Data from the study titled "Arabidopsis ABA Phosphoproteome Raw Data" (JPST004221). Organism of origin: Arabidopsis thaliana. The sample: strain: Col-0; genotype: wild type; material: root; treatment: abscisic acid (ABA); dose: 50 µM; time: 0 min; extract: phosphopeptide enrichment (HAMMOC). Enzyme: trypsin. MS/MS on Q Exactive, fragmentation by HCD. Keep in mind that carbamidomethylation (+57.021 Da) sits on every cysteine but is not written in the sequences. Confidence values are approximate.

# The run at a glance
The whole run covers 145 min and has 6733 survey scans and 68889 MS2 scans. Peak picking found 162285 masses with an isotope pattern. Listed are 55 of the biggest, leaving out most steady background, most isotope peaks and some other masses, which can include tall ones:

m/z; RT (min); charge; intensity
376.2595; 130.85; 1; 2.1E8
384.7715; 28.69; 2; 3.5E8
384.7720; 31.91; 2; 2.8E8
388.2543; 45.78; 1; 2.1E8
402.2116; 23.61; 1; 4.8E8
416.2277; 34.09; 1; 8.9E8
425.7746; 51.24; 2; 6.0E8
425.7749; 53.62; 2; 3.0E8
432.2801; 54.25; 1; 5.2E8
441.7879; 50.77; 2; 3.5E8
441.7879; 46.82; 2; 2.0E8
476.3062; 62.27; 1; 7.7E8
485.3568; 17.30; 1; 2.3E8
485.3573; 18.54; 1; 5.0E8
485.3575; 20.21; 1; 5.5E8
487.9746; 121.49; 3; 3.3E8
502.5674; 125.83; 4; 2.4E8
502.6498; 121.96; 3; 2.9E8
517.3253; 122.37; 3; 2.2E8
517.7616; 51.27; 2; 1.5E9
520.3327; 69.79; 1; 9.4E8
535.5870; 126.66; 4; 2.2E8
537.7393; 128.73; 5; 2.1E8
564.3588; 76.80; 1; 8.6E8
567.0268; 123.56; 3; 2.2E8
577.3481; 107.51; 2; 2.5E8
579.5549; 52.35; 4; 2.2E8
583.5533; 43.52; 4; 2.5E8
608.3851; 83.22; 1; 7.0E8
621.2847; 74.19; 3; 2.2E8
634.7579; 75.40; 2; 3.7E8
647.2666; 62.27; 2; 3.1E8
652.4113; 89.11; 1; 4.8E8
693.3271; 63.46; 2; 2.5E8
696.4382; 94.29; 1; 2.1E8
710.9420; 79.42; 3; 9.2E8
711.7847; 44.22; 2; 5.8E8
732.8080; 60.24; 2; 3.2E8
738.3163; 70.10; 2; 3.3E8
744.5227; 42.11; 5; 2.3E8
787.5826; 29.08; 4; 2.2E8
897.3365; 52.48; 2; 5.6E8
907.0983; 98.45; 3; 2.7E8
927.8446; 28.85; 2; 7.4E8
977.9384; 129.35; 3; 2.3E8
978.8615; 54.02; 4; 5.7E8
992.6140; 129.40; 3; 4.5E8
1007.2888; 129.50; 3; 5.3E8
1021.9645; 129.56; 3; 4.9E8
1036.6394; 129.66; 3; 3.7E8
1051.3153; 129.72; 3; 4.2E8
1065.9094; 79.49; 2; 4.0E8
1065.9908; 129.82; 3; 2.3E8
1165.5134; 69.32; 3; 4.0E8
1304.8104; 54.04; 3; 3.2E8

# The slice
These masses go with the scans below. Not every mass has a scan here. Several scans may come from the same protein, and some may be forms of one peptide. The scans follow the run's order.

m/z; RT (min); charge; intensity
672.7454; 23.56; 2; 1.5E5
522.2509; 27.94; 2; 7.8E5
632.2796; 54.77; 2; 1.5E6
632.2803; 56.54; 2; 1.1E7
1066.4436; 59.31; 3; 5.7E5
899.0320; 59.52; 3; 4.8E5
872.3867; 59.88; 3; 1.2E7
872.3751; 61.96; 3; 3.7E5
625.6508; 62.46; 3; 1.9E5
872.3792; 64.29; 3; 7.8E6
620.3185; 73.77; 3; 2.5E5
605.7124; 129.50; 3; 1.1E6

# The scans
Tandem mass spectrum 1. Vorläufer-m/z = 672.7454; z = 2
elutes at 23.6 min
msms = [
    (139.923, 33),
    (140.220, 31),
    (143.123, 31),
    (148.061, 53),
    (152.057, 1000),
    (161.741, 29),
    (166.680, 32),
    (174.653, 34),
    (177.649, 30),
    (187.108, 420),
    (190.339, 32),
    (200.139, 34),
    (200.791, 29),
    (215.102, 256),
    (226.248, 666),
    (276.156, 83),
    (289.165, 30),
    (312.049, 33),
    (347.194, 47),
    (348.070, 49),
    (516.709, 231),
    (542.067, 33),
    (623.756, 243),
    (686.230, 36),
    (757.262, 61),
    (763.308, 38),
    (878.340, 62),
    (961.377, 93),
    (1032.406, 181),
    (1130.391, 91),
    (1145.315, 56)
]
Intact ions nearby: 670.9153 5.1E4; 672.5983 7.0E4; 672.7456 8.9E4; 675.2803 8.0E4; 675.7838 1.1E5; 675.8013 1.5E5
Hits:
1) DVAT(+79.97)DDDDAAKE (confidence 0.99)
Source protein: Membrane steroid-binding protein 2 (MSBP2, Q9M2Z4)
Peak labels: y1 148.061; a2 187.108; int AK 200.139; b2 215.102; y2 276.156; y3 347.194; y10-H3PO4++ 516.709; parent-H3PO4++ 623.756; y7 763.308; y8 878.340; y9-H3PO4 961.377; y10-H3PO4 1032.406; y10 1130.391

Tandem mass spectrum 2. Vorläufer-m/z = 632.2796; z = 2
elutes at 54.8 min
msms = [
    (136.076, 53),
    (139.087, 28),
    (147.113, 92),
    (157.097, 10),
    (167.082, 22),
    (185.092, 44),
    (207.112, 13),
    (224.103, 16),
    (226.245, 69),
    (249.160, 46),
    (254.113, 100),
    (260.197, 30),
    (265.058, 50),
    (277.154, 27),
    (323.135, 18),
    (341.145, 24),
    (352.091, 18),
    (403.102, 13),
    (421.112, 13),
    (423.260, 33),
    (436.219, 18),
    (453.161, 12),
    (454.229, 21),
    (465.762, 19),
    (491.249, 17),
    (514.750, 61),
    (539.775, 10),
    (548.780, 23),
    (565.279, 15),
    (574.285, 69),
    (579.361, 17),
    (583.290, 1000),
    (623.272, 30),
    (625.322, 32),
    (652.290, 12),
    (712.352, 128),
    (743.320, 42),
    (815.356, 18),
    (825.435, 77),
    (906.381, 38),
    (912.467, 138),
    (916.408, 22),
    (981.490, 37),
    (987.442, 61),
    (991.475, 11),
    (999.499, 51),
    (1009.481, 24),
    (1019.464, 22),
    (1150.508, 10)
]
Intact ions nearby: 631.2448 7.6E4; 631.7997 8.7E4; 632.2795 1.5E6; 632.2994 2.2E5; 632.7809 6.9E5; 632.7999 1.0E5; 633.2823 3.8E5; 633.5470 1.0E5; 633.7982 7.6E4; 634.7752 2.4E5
Hits:
1) S(+79.97)PSSLSSDYIK (confidence 0.99)
Source protein: Sorting nexin 2B (SNX2B, B9DFS6)
Peak labels: Y immonium 136.076; y1 147.113; int PS-CO 157.097; b2-H3PO4 167.082; int PS 185.092; int YI-CO 249.160; b3-H3PO4 254.113; y2 260.197; b2 265.058; int YI 277.154; b4-H3PO4 341.145; b3 352.091; b4-H2O 421.112; y3 423.260; int SSDY 453.161; b5-H3PO4 454.229; y9-H2O++ 491.249; y10-H2O++ 539.775; y10++ 548.780; parent-H3PO4++ 583.290; parent-H2O++ 623.272; y5 625.322; y6 712.352; b8-H3PO4 743.320; y7 825.435; b9-H3PO4 906.381; y8 912.467; y9-H2O 981.490; y9 999.499; b10-H3PO4 1019.464

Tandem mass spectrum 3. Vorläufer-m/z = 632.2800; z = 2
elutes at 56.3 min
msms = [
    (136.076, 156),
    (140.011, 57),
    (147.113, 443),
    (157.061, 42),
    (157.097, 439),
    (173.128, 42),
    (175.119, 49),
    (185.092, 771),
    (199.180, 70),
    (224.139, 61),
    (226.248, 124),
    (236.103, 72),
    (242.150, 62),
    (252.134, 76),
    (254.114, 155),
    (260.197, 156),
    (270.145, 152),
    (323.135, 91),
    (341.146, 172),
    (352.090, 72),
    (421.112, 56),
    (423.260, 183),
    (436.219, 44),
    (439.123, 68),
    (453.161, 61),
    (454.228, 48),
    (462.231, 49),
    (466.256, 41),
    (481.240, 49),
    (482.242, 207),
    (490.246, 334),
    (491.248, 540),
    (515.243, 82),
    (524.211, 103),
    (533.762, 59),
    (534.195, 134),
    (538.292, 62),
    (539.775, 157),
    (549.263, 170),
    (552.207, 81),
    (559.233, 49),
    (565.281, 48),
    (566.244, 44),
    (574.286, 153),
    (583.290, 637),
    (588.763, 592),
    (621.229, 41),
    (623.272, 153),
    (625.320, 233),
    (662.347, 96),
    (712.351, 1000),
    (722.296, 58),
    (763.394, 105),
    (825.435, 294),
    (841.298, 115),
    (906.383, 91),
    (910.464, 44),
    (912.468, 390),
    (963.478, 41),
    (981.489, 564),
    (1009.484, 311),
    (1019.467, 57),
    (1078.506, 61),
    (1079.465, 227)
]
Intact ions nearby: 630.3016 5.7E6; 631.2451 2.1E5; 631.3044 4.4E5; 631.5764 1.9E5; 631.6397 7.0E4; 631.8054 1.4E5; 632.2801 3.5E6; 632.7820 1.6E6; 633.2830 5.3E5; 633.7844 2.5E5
Same precursor as scan 2, but 2 min later. A modification may sit on another residue here, which would move the fragments between the two sites. The peaks in common include scan 2's b3, y1, y2, y3, y5, y6, y7 and y8.
Hits:
1) SPS(+79.97)SLSSDYIK (confidence 0.98)
Source protein: Sorting nexin 2B (SNX2B, B9DFS6)
Peak labels: Y immonium 136.076; y1 147.113; a2 157.097; b2 185.092; b3-H3PO4 254.114; y2 260.197; b4-H3PO4 341.146; b3 352.090; b4-H2O 421.112; y3 423.260; b4 439.123; int SSDY 453.161; b5-H3PO4 454.228; y9-H3PO4++ 491.248; a5 524.211; b5-H2O 534.195; y4 538.292; y10-H3PO4++ 539.775; b5 552.207; parent-H3PO4++ 583.290; y10++ 588.763; b6-H2O 621.229; parent-H2O++ 623.272; y5 625.320; y6 712.351; y7 825.435; b8 841.298; b9-H3PO4 906.383; y8 912.468; y9-H3PO4 981.489; b10-H3PO4 1019.467; y9 1079.465

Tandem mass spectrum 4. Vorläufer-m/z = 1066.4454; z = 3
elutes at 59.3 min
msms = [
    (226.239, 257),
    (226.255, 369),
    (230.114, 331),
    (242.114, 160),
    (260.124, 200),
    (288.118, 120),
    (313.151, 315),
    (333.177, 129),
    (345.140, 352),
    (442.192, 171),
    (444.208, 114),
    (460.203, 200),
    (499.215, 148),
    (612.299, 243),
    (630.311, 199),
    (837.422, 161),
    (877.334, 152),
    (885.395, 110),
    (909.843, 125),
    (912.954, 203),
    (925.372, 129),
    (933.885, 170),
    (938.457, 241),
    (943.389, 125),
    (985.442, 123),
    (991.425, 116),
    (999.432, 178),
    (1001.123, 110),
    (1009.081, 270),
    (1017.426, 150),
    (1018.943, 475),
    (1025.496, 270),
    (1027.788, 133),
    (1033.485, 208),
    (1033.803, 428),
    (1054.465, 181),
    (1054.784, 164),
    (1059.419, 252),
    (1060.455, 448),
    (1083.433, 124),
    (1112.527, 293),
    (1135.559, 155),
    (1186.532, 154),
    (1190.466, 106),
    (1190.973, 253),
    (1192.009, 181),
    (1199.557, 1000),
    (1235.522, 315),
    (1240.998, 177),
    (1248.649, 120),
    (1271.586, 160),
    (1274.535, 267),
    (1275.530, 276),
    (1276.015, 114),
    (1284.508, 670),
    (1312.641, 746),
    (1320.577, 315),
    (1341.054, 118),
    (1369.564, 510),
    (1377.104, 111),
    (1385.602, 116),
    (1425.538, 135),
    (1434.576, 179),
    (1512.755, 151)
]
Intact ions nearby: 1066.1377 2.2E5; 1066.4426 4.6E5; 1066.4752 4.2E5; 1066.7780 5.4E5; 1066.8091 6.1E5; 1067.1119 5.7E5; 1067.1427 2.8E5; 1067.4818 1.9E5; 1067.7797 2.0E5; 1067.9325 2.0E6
Hits:
1) TASAEGLSTNTGEEASAIT(+79.97)HDETS(+79.97)RSTGEK (confidence 0.10)
2) TASAEGLSTNTGEEASAITHDET(+79.97)S(+79.97)RSTGEK (confidence 0.10)
3) TASAEGLSTNTGEEASAITHDETS(+79.97)RS(+79.97)TGEK (confidence 0.10)
4) TASAEGLSTNTGEEASAIT(+79.97)HDET(+79.97)SRSTGEK (confidence 0.05)
The doubt is over which residue is modified.
Source protein: Membrane steroid-binding protein 2 (MSBP2, Q9M2Z4), if the peptide is right
Peak labels (top candidate): int ASA 230.114; b3-H2O 242.114; b3 260.124; int SAE 288.118; b4-H2O 313.151; y3 333.177; int SAEG 345.140; b5-H2O 442.192; b5 460.203; b6-H2O 499.215; b7-H2O 612.299; b7 630.311; y16++ 925.372; y28+++ 1009.081; b11 1033.485; y21++ 1190.466; y21++ M+1 1190.973; y22-H3PO4++ 1192.009; y23-H3PO4++ 1235.522; y22++ 1240.998; y23++ 1284.508; y25-H3PO4++ 1320.577; y24++ 1341.054; y25++ 1369.564

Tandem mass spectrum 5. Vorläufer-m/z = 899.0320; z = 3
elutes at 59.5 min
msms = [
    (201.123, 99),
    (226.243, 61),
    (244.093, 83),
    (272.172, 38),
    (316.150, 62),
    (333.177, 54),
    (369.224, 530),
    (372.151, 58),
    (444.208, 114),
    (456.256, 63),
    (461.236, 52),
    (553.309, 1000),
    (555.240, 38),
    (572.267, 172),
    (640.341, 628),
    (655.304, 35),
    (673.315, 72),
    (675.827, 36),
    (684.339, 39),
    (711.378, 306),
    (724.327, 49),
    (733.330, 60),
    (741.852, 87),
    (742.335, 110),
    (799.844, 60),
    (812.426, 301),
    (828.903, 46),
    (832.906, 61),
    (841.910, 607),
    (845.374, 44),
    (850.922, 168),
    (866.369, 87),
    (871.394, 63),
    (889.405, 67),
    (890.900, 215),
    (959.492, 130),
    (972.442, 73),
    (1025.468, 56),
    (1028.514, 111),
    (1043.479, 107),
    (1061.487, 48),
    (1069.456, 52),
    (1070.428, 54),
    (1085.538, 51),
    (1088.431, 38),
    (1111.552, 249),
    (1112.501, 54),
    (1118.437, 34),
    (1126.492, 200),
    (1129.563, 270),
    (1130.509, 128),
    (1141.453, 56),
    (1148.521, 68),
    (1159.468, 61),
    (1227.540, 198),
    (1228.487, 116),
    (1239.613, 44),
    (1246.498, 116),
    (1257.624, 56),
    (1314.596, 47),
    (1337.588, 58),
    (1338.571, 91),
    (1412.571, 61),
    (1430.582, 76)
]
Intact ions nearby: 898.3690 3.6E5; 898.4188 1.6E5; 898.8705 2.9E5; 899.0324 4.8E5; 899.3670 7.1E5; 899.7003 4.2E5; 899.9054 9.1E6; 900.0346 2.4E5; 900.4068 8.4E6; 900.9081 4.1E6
Hits:
1) TASAEGLS(+79.97)TNTGEEAS(+79.97)AITHDETSR (confidence 0.15)
2) TASAEGLSTNT(+79.97)GEEAS(+79.97)AITHDETSR (confidence 0.05)
3) TASAEGLST(+79.97)NTGEEAS(+79.97)AITHDETSR (confidence 0.05)
The doubt is over which residue is modified.
Source protein: Membrane steroid-binding protein 2 (MSBP2, Q9M2Z4), if the peptide is right
Peak labels (top candidate): y7 845.374; parent-H3PO4+++ 866.369; y20-H3PO4++ 1069.456; y20++ 1118.437

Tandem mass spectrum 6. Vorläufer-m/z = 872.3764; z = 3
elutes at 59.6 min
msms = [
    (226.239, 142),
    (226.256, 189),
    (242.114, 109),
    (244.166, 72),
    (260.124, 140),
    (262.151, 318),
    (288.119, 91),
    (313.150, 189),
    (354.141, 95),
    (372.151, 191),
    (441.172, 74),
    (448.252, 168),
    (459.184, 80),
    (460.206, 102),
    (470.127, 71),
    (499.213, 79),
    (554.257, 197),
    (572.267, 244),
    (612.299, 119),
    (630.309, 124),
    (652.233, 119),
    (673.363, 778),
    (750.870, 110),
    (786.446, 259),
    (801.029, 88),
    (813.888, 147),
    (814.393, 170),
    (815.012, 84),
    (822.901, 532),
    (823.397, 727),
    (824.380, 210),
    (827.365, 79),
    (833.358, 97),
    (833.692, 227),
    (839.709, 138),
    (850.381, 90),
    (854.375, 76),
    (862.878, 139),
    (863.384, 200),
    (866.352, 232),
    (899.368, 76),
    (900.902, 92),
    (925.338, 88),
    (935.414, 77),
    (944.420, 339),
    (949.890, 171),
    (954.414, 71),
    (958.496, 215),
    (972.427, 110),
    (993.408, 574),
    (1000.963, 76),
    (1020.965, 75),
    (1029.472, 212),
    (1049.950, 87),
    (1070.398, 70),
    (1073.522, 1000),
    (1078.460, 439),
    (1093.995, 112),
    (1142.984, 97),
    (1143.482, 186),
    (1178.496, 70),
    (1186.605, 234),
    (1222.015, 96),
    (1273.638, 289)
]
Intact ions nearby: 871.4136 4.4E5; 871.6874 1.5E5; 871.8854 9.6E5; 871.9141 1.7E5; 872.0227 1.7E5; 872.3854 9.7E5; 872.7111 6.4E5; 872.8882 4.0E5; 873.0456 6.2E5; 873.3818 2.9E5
Hits:
1) TASAEGLSTNTGEEASAIT(+79.97)HDETSR (confidence 0.55)
2) TASAEGLSTNTGEEASAITHDET(+79.97)SR (confidence 0.25)
The doubt is over which residue is modified.
Source protein: Membrane steroid-binding protein 2 (MSBP2, Q9M2Z4)
Peak labels (top candidate): b3-H2O 242.114; b3 260.124; y2 262.151; int SAE 288.119; b4-H2O 313.150; b5 460.206; b6-H2O 499.213; b7-H2O 612.299; b7 630.309; y23+++ 815.012; y7-H3PO4 827.365; parent-H3PO4+++ 839.709; y16-H3PO4++ 850.381; y16++ 899.368; y17-H3PO4++ 900.902; y7 925.338; y18-H3PO4++ 944.420; y17++ 949.890; y18++ 993.408; y19-H3PO4++ 1000.963; y20-H3PO4++ 1029.472; y19++ 1049.950; y20++ 1078.460; y21-H3PO4++ 1093.995; y21++ 1142.984; y21++ M+1 1143.482; y22++ 1178.496; y23++ 1222.015

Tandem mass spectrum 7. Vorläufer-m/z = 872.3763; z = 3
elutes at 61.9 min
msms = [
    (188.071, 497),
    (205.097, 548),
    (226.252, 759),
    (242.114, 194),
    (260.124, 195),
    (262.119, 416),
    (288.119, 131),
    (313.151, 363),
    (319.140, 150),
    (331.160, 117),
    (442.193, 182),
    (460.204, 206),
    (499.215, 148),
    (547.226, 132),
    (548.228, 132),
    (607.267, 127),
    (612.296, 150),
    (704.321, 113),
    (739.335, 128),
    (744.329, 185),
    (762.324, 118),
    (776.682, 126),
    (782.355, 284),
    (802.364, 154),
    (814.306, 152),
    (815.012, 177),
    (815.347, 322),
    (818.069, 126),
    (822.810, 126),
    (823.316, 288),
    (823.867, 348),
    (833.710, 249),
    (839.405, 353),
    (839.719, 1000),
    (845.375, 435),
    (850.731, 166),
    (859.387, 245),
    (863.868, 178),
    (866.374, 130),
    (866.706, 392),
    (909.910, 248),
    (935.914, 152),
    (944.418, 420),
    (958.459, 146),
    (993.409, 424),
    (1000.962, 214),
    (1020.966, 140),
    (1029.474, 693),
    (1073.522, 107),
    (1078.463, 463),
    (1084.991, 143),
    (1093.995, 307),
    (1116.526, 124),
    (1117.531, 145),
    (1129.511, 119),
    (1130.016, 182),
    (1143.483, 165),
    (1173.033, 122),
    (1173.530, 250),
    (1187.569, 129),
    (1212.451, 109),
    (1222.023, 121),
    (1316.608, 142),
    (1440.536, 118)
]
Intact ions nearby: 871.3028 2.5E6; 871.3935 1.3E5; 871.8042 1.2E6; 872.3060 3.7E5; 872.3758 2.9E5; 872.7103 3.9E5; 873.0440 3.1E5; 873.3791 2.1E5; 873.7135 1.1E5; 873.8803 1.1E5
Hits:
1) TASAEGLS(+79.97)TNTGEEASAITHDETSR (confidence 0.90)
2) TASAEGLST(+79.97)NTGEEASAITHDETSR (confidence 0.05)
The doubt is over which residue is modified.
Source protein: Membrane steroid-binding protein 2 (MSBP2, Q9M2Z4)
Peak labels (top candidate): b3-H2O 242.114; b3 260.124; int SAE 288.119; b4-H2O 313.151; b4 331.160; b5-H2O 442.193; b5 460.204; b6-H2O 499.215; y5 607.267; b7-H2O 612.296; y6 744.329; y15++ 802.364; y23+++ 815.012; y23+++ M+1 815.347; parent-H3PO4+++ 839.719; y7 845.375; y16++ 859.387; parent-H2O+++ 866.374; parent-NH3+++ 866.706; y17++ 909.910; y18-H3PO4++ 944.418; y8 958.459; y18++ 993.409; y19-H3PO4++ 1000.962; y20-H3PO4++ 1029.474; y20++ 1078.463; y21-H3PO4++ 1093.995; y10 1116.526; y10 M+1 1117.531; y22-H3PO4++ 1129.511; y22-H3PO4++ M+1 1130.016; y23-H3PO4++ 1173.033; y23-H3PO4++ M+1 1173.530; y11 1187.569; y23++ 1222.023; y12 1316.608

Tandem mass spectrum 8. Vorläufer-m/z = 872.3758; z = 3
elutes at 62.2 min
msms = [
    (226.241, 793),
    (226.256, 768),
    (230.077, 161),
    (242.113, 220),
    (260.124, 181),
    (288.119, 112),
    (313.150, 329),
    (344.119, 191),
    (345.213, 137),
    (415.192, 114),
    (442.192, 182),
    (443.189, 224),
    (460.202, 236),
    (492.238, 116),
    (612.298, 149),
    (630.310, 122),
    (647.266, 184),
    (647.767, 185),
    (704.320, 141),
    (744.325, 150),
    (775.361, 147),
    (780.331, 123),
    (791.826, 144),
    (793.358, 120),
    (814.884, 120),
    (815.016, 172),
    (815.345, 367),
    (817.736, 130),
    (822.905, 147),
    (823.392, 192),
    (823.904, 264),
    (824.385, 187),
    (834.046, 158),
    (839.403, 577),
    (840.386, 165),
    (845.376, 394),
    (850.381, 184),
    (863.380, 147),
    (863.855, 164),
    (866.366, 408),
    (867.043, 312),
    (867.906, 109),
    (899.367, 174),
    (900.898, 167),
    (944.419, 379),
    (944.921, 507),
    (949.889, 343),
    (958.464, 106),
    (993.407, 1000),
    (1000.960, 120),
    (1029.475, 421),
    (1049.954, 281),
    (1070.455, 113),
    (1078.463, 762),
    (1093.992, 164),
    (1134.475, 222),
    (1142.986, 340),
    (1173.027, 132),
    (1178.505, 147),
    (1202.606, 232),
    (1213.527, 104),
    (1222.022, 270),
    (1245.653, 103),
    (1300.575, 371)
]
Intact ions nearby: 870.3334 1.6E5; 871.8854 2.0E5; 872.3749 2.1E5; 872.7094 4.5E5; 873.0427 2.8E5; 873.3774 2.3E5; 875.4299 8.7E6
The same precursor as scan 7 and at about the same time. A modification may sit on another residue here, which would move the fragments between the two sites. Recurring here: scan 7's b5, y6, y7, y8, y18++, y20++, y23++ and y23+++.
Hits:
1) TASAEGLSTNTGEEAS(+79.97)AITHDETSR (confidence 0.95)
Source protein: Membrane steroid-binding protein 2 (MSBP2, Q9M2Z4)
Peak labels: b3-H2O 242.113; b3 260.124; int SAE 288.119; b4-H2O 313.150; b5-H2O 442.192; b5 460.202; y4 492.238; b7-H2O 612.298; b7 630.310; y6 744.325; y14++ 791.826; y15-H3PO4++ 793.358; y23+++ 815.016; y23+++ M+1 815.345; y7 845.376; y16-H3PO4++ 850.381; parent-H2O+++ 866.366; y16++ 899.367; y17-H3PO4++ 900.898; y18-H3PO4++ 944.419; y18-H3PO4++ M+1 944.921; y17++ 949.889; y8 958.464; y18++ 993.407; y19-H3PO4++ 1000.960; y20-H3PO4++ 1029.475; y19++ 1049.954; y20++ 1078.463; y21-H3PO4++ 1093.992; y21-NH3++ 1134.475; y21++ 1142.986; y23-H3PO4++ 1173.027; y22++ 1178.505; y23++ 1222.022

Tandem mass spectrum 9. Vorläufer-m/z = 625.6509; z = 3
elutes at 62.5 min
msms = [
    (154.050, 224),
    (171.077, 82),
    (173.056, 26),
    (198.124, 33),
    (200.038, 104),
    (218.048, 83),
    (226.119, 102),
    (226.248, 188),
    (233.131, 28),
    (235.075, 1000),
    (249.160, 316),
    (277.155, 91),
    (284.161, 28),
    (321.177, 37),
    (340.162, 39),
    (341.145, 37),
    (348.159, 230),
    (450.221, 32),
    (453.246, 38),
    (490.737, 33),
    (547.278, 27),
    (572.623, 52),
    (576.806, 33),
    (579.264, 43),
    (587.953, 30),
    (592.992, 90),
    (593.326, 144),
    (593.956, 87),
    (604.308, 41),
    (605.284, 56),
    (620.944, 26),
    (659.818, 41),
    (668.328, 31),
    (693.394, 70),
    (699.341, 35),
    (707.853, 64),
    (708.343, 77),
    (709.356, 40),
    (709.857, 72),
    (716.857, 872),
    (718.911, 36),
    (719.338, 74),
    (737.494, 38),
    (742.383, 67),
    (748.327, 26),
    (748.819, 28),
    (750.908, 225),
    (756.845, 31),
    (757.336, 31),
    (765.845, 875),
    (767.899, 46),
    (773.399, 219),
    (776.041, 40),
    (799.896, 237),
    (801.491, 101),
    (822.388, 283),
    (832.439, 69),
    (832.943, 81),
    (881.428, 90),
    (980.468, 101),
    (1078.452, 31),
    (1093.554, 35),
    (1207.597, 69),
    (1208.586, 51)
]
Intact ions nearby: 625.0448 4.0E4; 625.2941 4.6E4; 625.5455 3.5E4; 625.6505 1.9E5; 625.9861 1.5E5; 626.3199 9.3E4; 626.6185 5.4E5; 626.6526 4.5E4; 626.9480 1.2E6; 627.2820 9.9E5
Hits:
1) LYDGSDS(+79.97)KKPLLM(+15.99)AIK (confidence 0.50)
2) LYDGS(+79.97)DSKKPLLM(+15.99)AIK (confidence 0.40)
The doubt is over which residue is modified.
Source protein: Membrane steroid-binding protein 2 (MSBP2, Q9M2Z4)
Peak labels (top candidate): a2 249.160; b2 277.155; y15+++ 587.953; parent-H3PO4+++ 592.992; parent-H3PO4+++ M+1 593.326; y13-H3PO4++ 693.394; b12++ 699.341; y7-CH4SO 737.494; y13++ 742.383; y14-H3PO4++ 750.908; y14-CH4SO++ 767.899; y14++ 799.896; y7 801.491; y15-H3PO4++ 832.439; y15-H3PO4++ M+1 832.943; y15++ 881.428

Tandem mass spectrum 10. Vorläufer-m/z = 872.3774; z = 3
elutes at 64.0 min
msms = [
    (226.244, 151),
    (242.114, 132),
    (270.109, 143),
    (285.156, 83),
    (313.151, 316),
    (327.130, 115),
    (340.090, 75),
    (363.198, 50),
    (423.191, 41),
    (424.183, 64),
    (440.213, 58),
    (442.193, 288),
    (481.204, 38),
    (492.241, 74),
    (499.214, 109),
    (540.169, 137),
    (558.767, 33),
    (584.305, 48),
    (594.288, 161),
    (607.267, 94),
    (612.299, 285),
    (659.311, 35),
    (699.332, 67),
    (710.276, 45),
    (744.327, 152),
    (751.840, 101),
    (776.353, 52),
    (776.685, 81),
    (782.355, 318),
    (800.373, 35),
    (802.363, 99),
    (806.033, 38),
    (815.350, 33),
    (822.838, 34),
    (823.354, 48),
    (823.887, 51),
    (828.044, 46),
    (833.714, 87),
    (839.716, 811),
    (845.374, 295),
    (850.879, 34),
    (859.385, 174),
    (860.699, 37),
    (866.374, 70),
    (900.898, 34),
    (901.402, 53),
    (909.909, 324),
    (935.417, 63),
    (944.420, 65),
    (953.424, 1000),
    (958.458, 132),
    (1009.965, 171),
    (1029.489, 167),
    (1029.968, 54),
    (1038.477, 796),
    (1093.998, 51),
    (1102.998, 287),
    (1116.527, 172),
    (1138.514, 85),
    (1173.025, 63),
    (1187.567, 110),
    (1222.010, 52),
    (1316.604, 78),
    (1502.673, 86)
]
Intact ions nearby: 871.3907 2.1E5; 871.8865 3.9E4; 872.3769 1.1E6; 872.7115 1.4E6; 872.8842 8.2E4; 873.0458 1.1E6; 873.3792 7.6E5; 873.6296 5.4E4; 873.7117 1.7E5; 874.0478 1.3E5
The same precursor as scan 7, but 2 min later. A modification may sit on another residue here, which would move the fragments between the two sites. The peaks in common include that scan's y8, y10, y11, y12, y15++, y16++, y17++ and y23++.
Hits:
1) TAS(+79.97)AEGLSTNTGEEASAITHDETSR (confidence 0.95)
Source protein: Membrane steroid-binding protein 2 (MSBP2, Q9M2Z4)
Peak labels: b3-H3PO4 242.114; b4-H3PO4 313.151; b3 340.090; y3 363.198; y7++ 423.191; b5-H3PO4 442.193; y4 492.241; b6-H3PO4 499.214; b5 540.169; y10++ 558.767; y11++ 594.288; y5 607.267; b7-H3PO4 612.299; b8-H3PO4 699.332; b7 710.276; y6 744.327; y14++ 751.840; b9-H3PO4 800.373; y15++ 802.363; parent-H3PO4+++ 839.716; y7 845.374; y16-NH3++ 850.879; y16++ 859.385; parent-H2O+++ 866.374; y17-H2O++ 900.898; y17-NH3++ 901.402; y17++ 909.909; y18-H2O++ 944.420; y18++ 953.424; y8 958.458; y19++ 1009.965; y9 1029.489; y20-NH3++ 1029.968; y20++ 1038.477; y21-H2O++ 1093.998; y21++ 1102.998; y10 1116.527; y22++ 1138.514; y23-H3PO4++ 1173.025; y11 1187.567; y23++ 1222.010; y12 1316.604; y14 1502.673

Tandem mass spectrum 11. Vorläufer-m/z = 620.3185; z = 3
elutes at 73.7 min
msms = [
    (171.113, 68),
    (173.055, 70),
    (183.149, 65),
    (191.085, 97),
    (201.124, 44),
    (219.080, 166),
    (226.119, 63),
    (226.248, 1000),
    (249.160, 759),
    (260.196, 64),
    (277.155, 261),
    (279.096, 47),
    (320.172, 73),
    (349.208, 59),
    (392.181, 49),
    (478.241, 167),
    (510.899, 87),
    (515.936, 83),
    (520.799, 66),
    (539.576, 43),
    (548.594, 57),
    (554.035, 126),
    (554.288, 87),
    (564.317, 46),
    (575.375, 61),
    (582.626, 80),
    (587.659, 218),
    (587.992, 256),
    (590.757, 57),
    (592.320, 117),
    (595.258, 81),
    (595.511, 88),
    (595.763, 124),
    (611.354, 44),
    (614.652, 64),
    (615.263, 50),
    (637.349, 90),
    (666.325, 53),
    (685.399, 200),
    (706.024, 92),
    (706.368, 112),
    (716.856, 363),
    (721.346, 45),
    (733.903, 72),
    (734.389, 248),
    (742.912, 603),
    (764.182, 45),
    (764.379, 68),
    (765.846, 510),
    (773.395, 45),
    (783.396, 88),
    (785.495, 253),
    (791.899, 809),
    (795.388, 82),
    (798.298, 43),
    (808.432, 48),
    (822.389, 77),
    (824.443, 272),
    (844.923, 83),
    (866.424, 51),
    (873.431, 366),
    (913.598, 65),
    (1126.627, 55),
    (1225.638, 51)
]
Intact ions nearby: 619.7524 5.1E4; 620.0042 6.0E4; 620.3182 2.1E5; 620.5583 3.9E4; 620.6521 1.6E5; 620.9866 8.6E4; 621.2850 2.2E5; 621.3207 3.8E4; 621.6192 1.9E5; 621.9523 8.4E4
Hits:
1) LYDGSDS(+79.97)KKPLLMAIK (confidence 0.55)
2) LYDGS(+79.97)DSKKPLLMAIK (confidence 0.35)
The doubt is over which residue is modified.
Source protein: Membrane steroid-binding protein 2 (MSBP2, Q9M2Z4)
Peak labels (top candidate): int DG 173.055; a2 249.160; y2 260.196; b2 277.155; int YD 279.096; b3 392.181; y15+++ 582.626; parent-H3PO4+++ 587.659; parent-H3PO4+++ M+1 587.992; y13-H3PO4++ 685.399; y13++ 734.389; y14-H3PO4++ 742.912; y7 785.495; y14++ 791.899; y15-H3PO4++ 824.443; y15++ 873.431; y8 913.598

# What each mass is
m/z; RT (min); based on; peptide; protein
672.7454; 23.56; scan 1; DVAT(+79.97)DDDDAAKE; MSBP2
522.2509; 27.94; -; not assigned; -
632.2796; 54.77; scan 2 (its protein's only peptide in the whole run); S(+79.97)PSSLSSDYIK; SNX2B (rests on one peptide)
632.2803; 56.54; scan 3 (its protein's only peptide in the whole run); SPS(+79.97)SLSSDYIK; SNX2B (rests on one peptide)
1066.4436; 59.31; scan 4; TASAEGLSTNTGEEASAIT(+79.97)HDETS(+79.97)RSTGEK (only a guess); MSBP2, if the peptide is right
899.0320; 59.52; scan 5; TASAEGLS(+79.97)TNTGEEAS(+79.97)AITHDETSR (only a guess); MSBP2, if the peptide is right
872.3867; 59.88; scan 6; TASAEGLSTNTGEEASAIT(+79.97)HDETSR (site uncertain); MSBP2
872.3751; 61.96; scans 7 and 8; TASAEGLSTNTGEEAS(+79.97)AITHDETSR; MSBP2
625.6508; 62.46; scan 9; LYDGSDS(+79.97)KKPLLM(+15.99)AIK (site uncertain); MSBP2
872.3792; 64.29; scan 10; TAS(+79.97)AEGLSTNTGEEASAITHDETSR; MSBP2
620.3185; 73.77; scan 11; LYDGSDS(+79.97)KKPLLMAIK (site uncertain); MSBP2
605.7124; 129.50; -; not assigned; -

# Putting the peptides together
- Scans 1, 6, 7, 8, 9, 10 and 11: 3 peptides of Membrane steroid-binding protein 2 (MSBP2, Q9M2Z4). These scans cover residues 78-93, 184-208 and 222-233 of its 233 residues. Scans 4 and 5 may belong here too.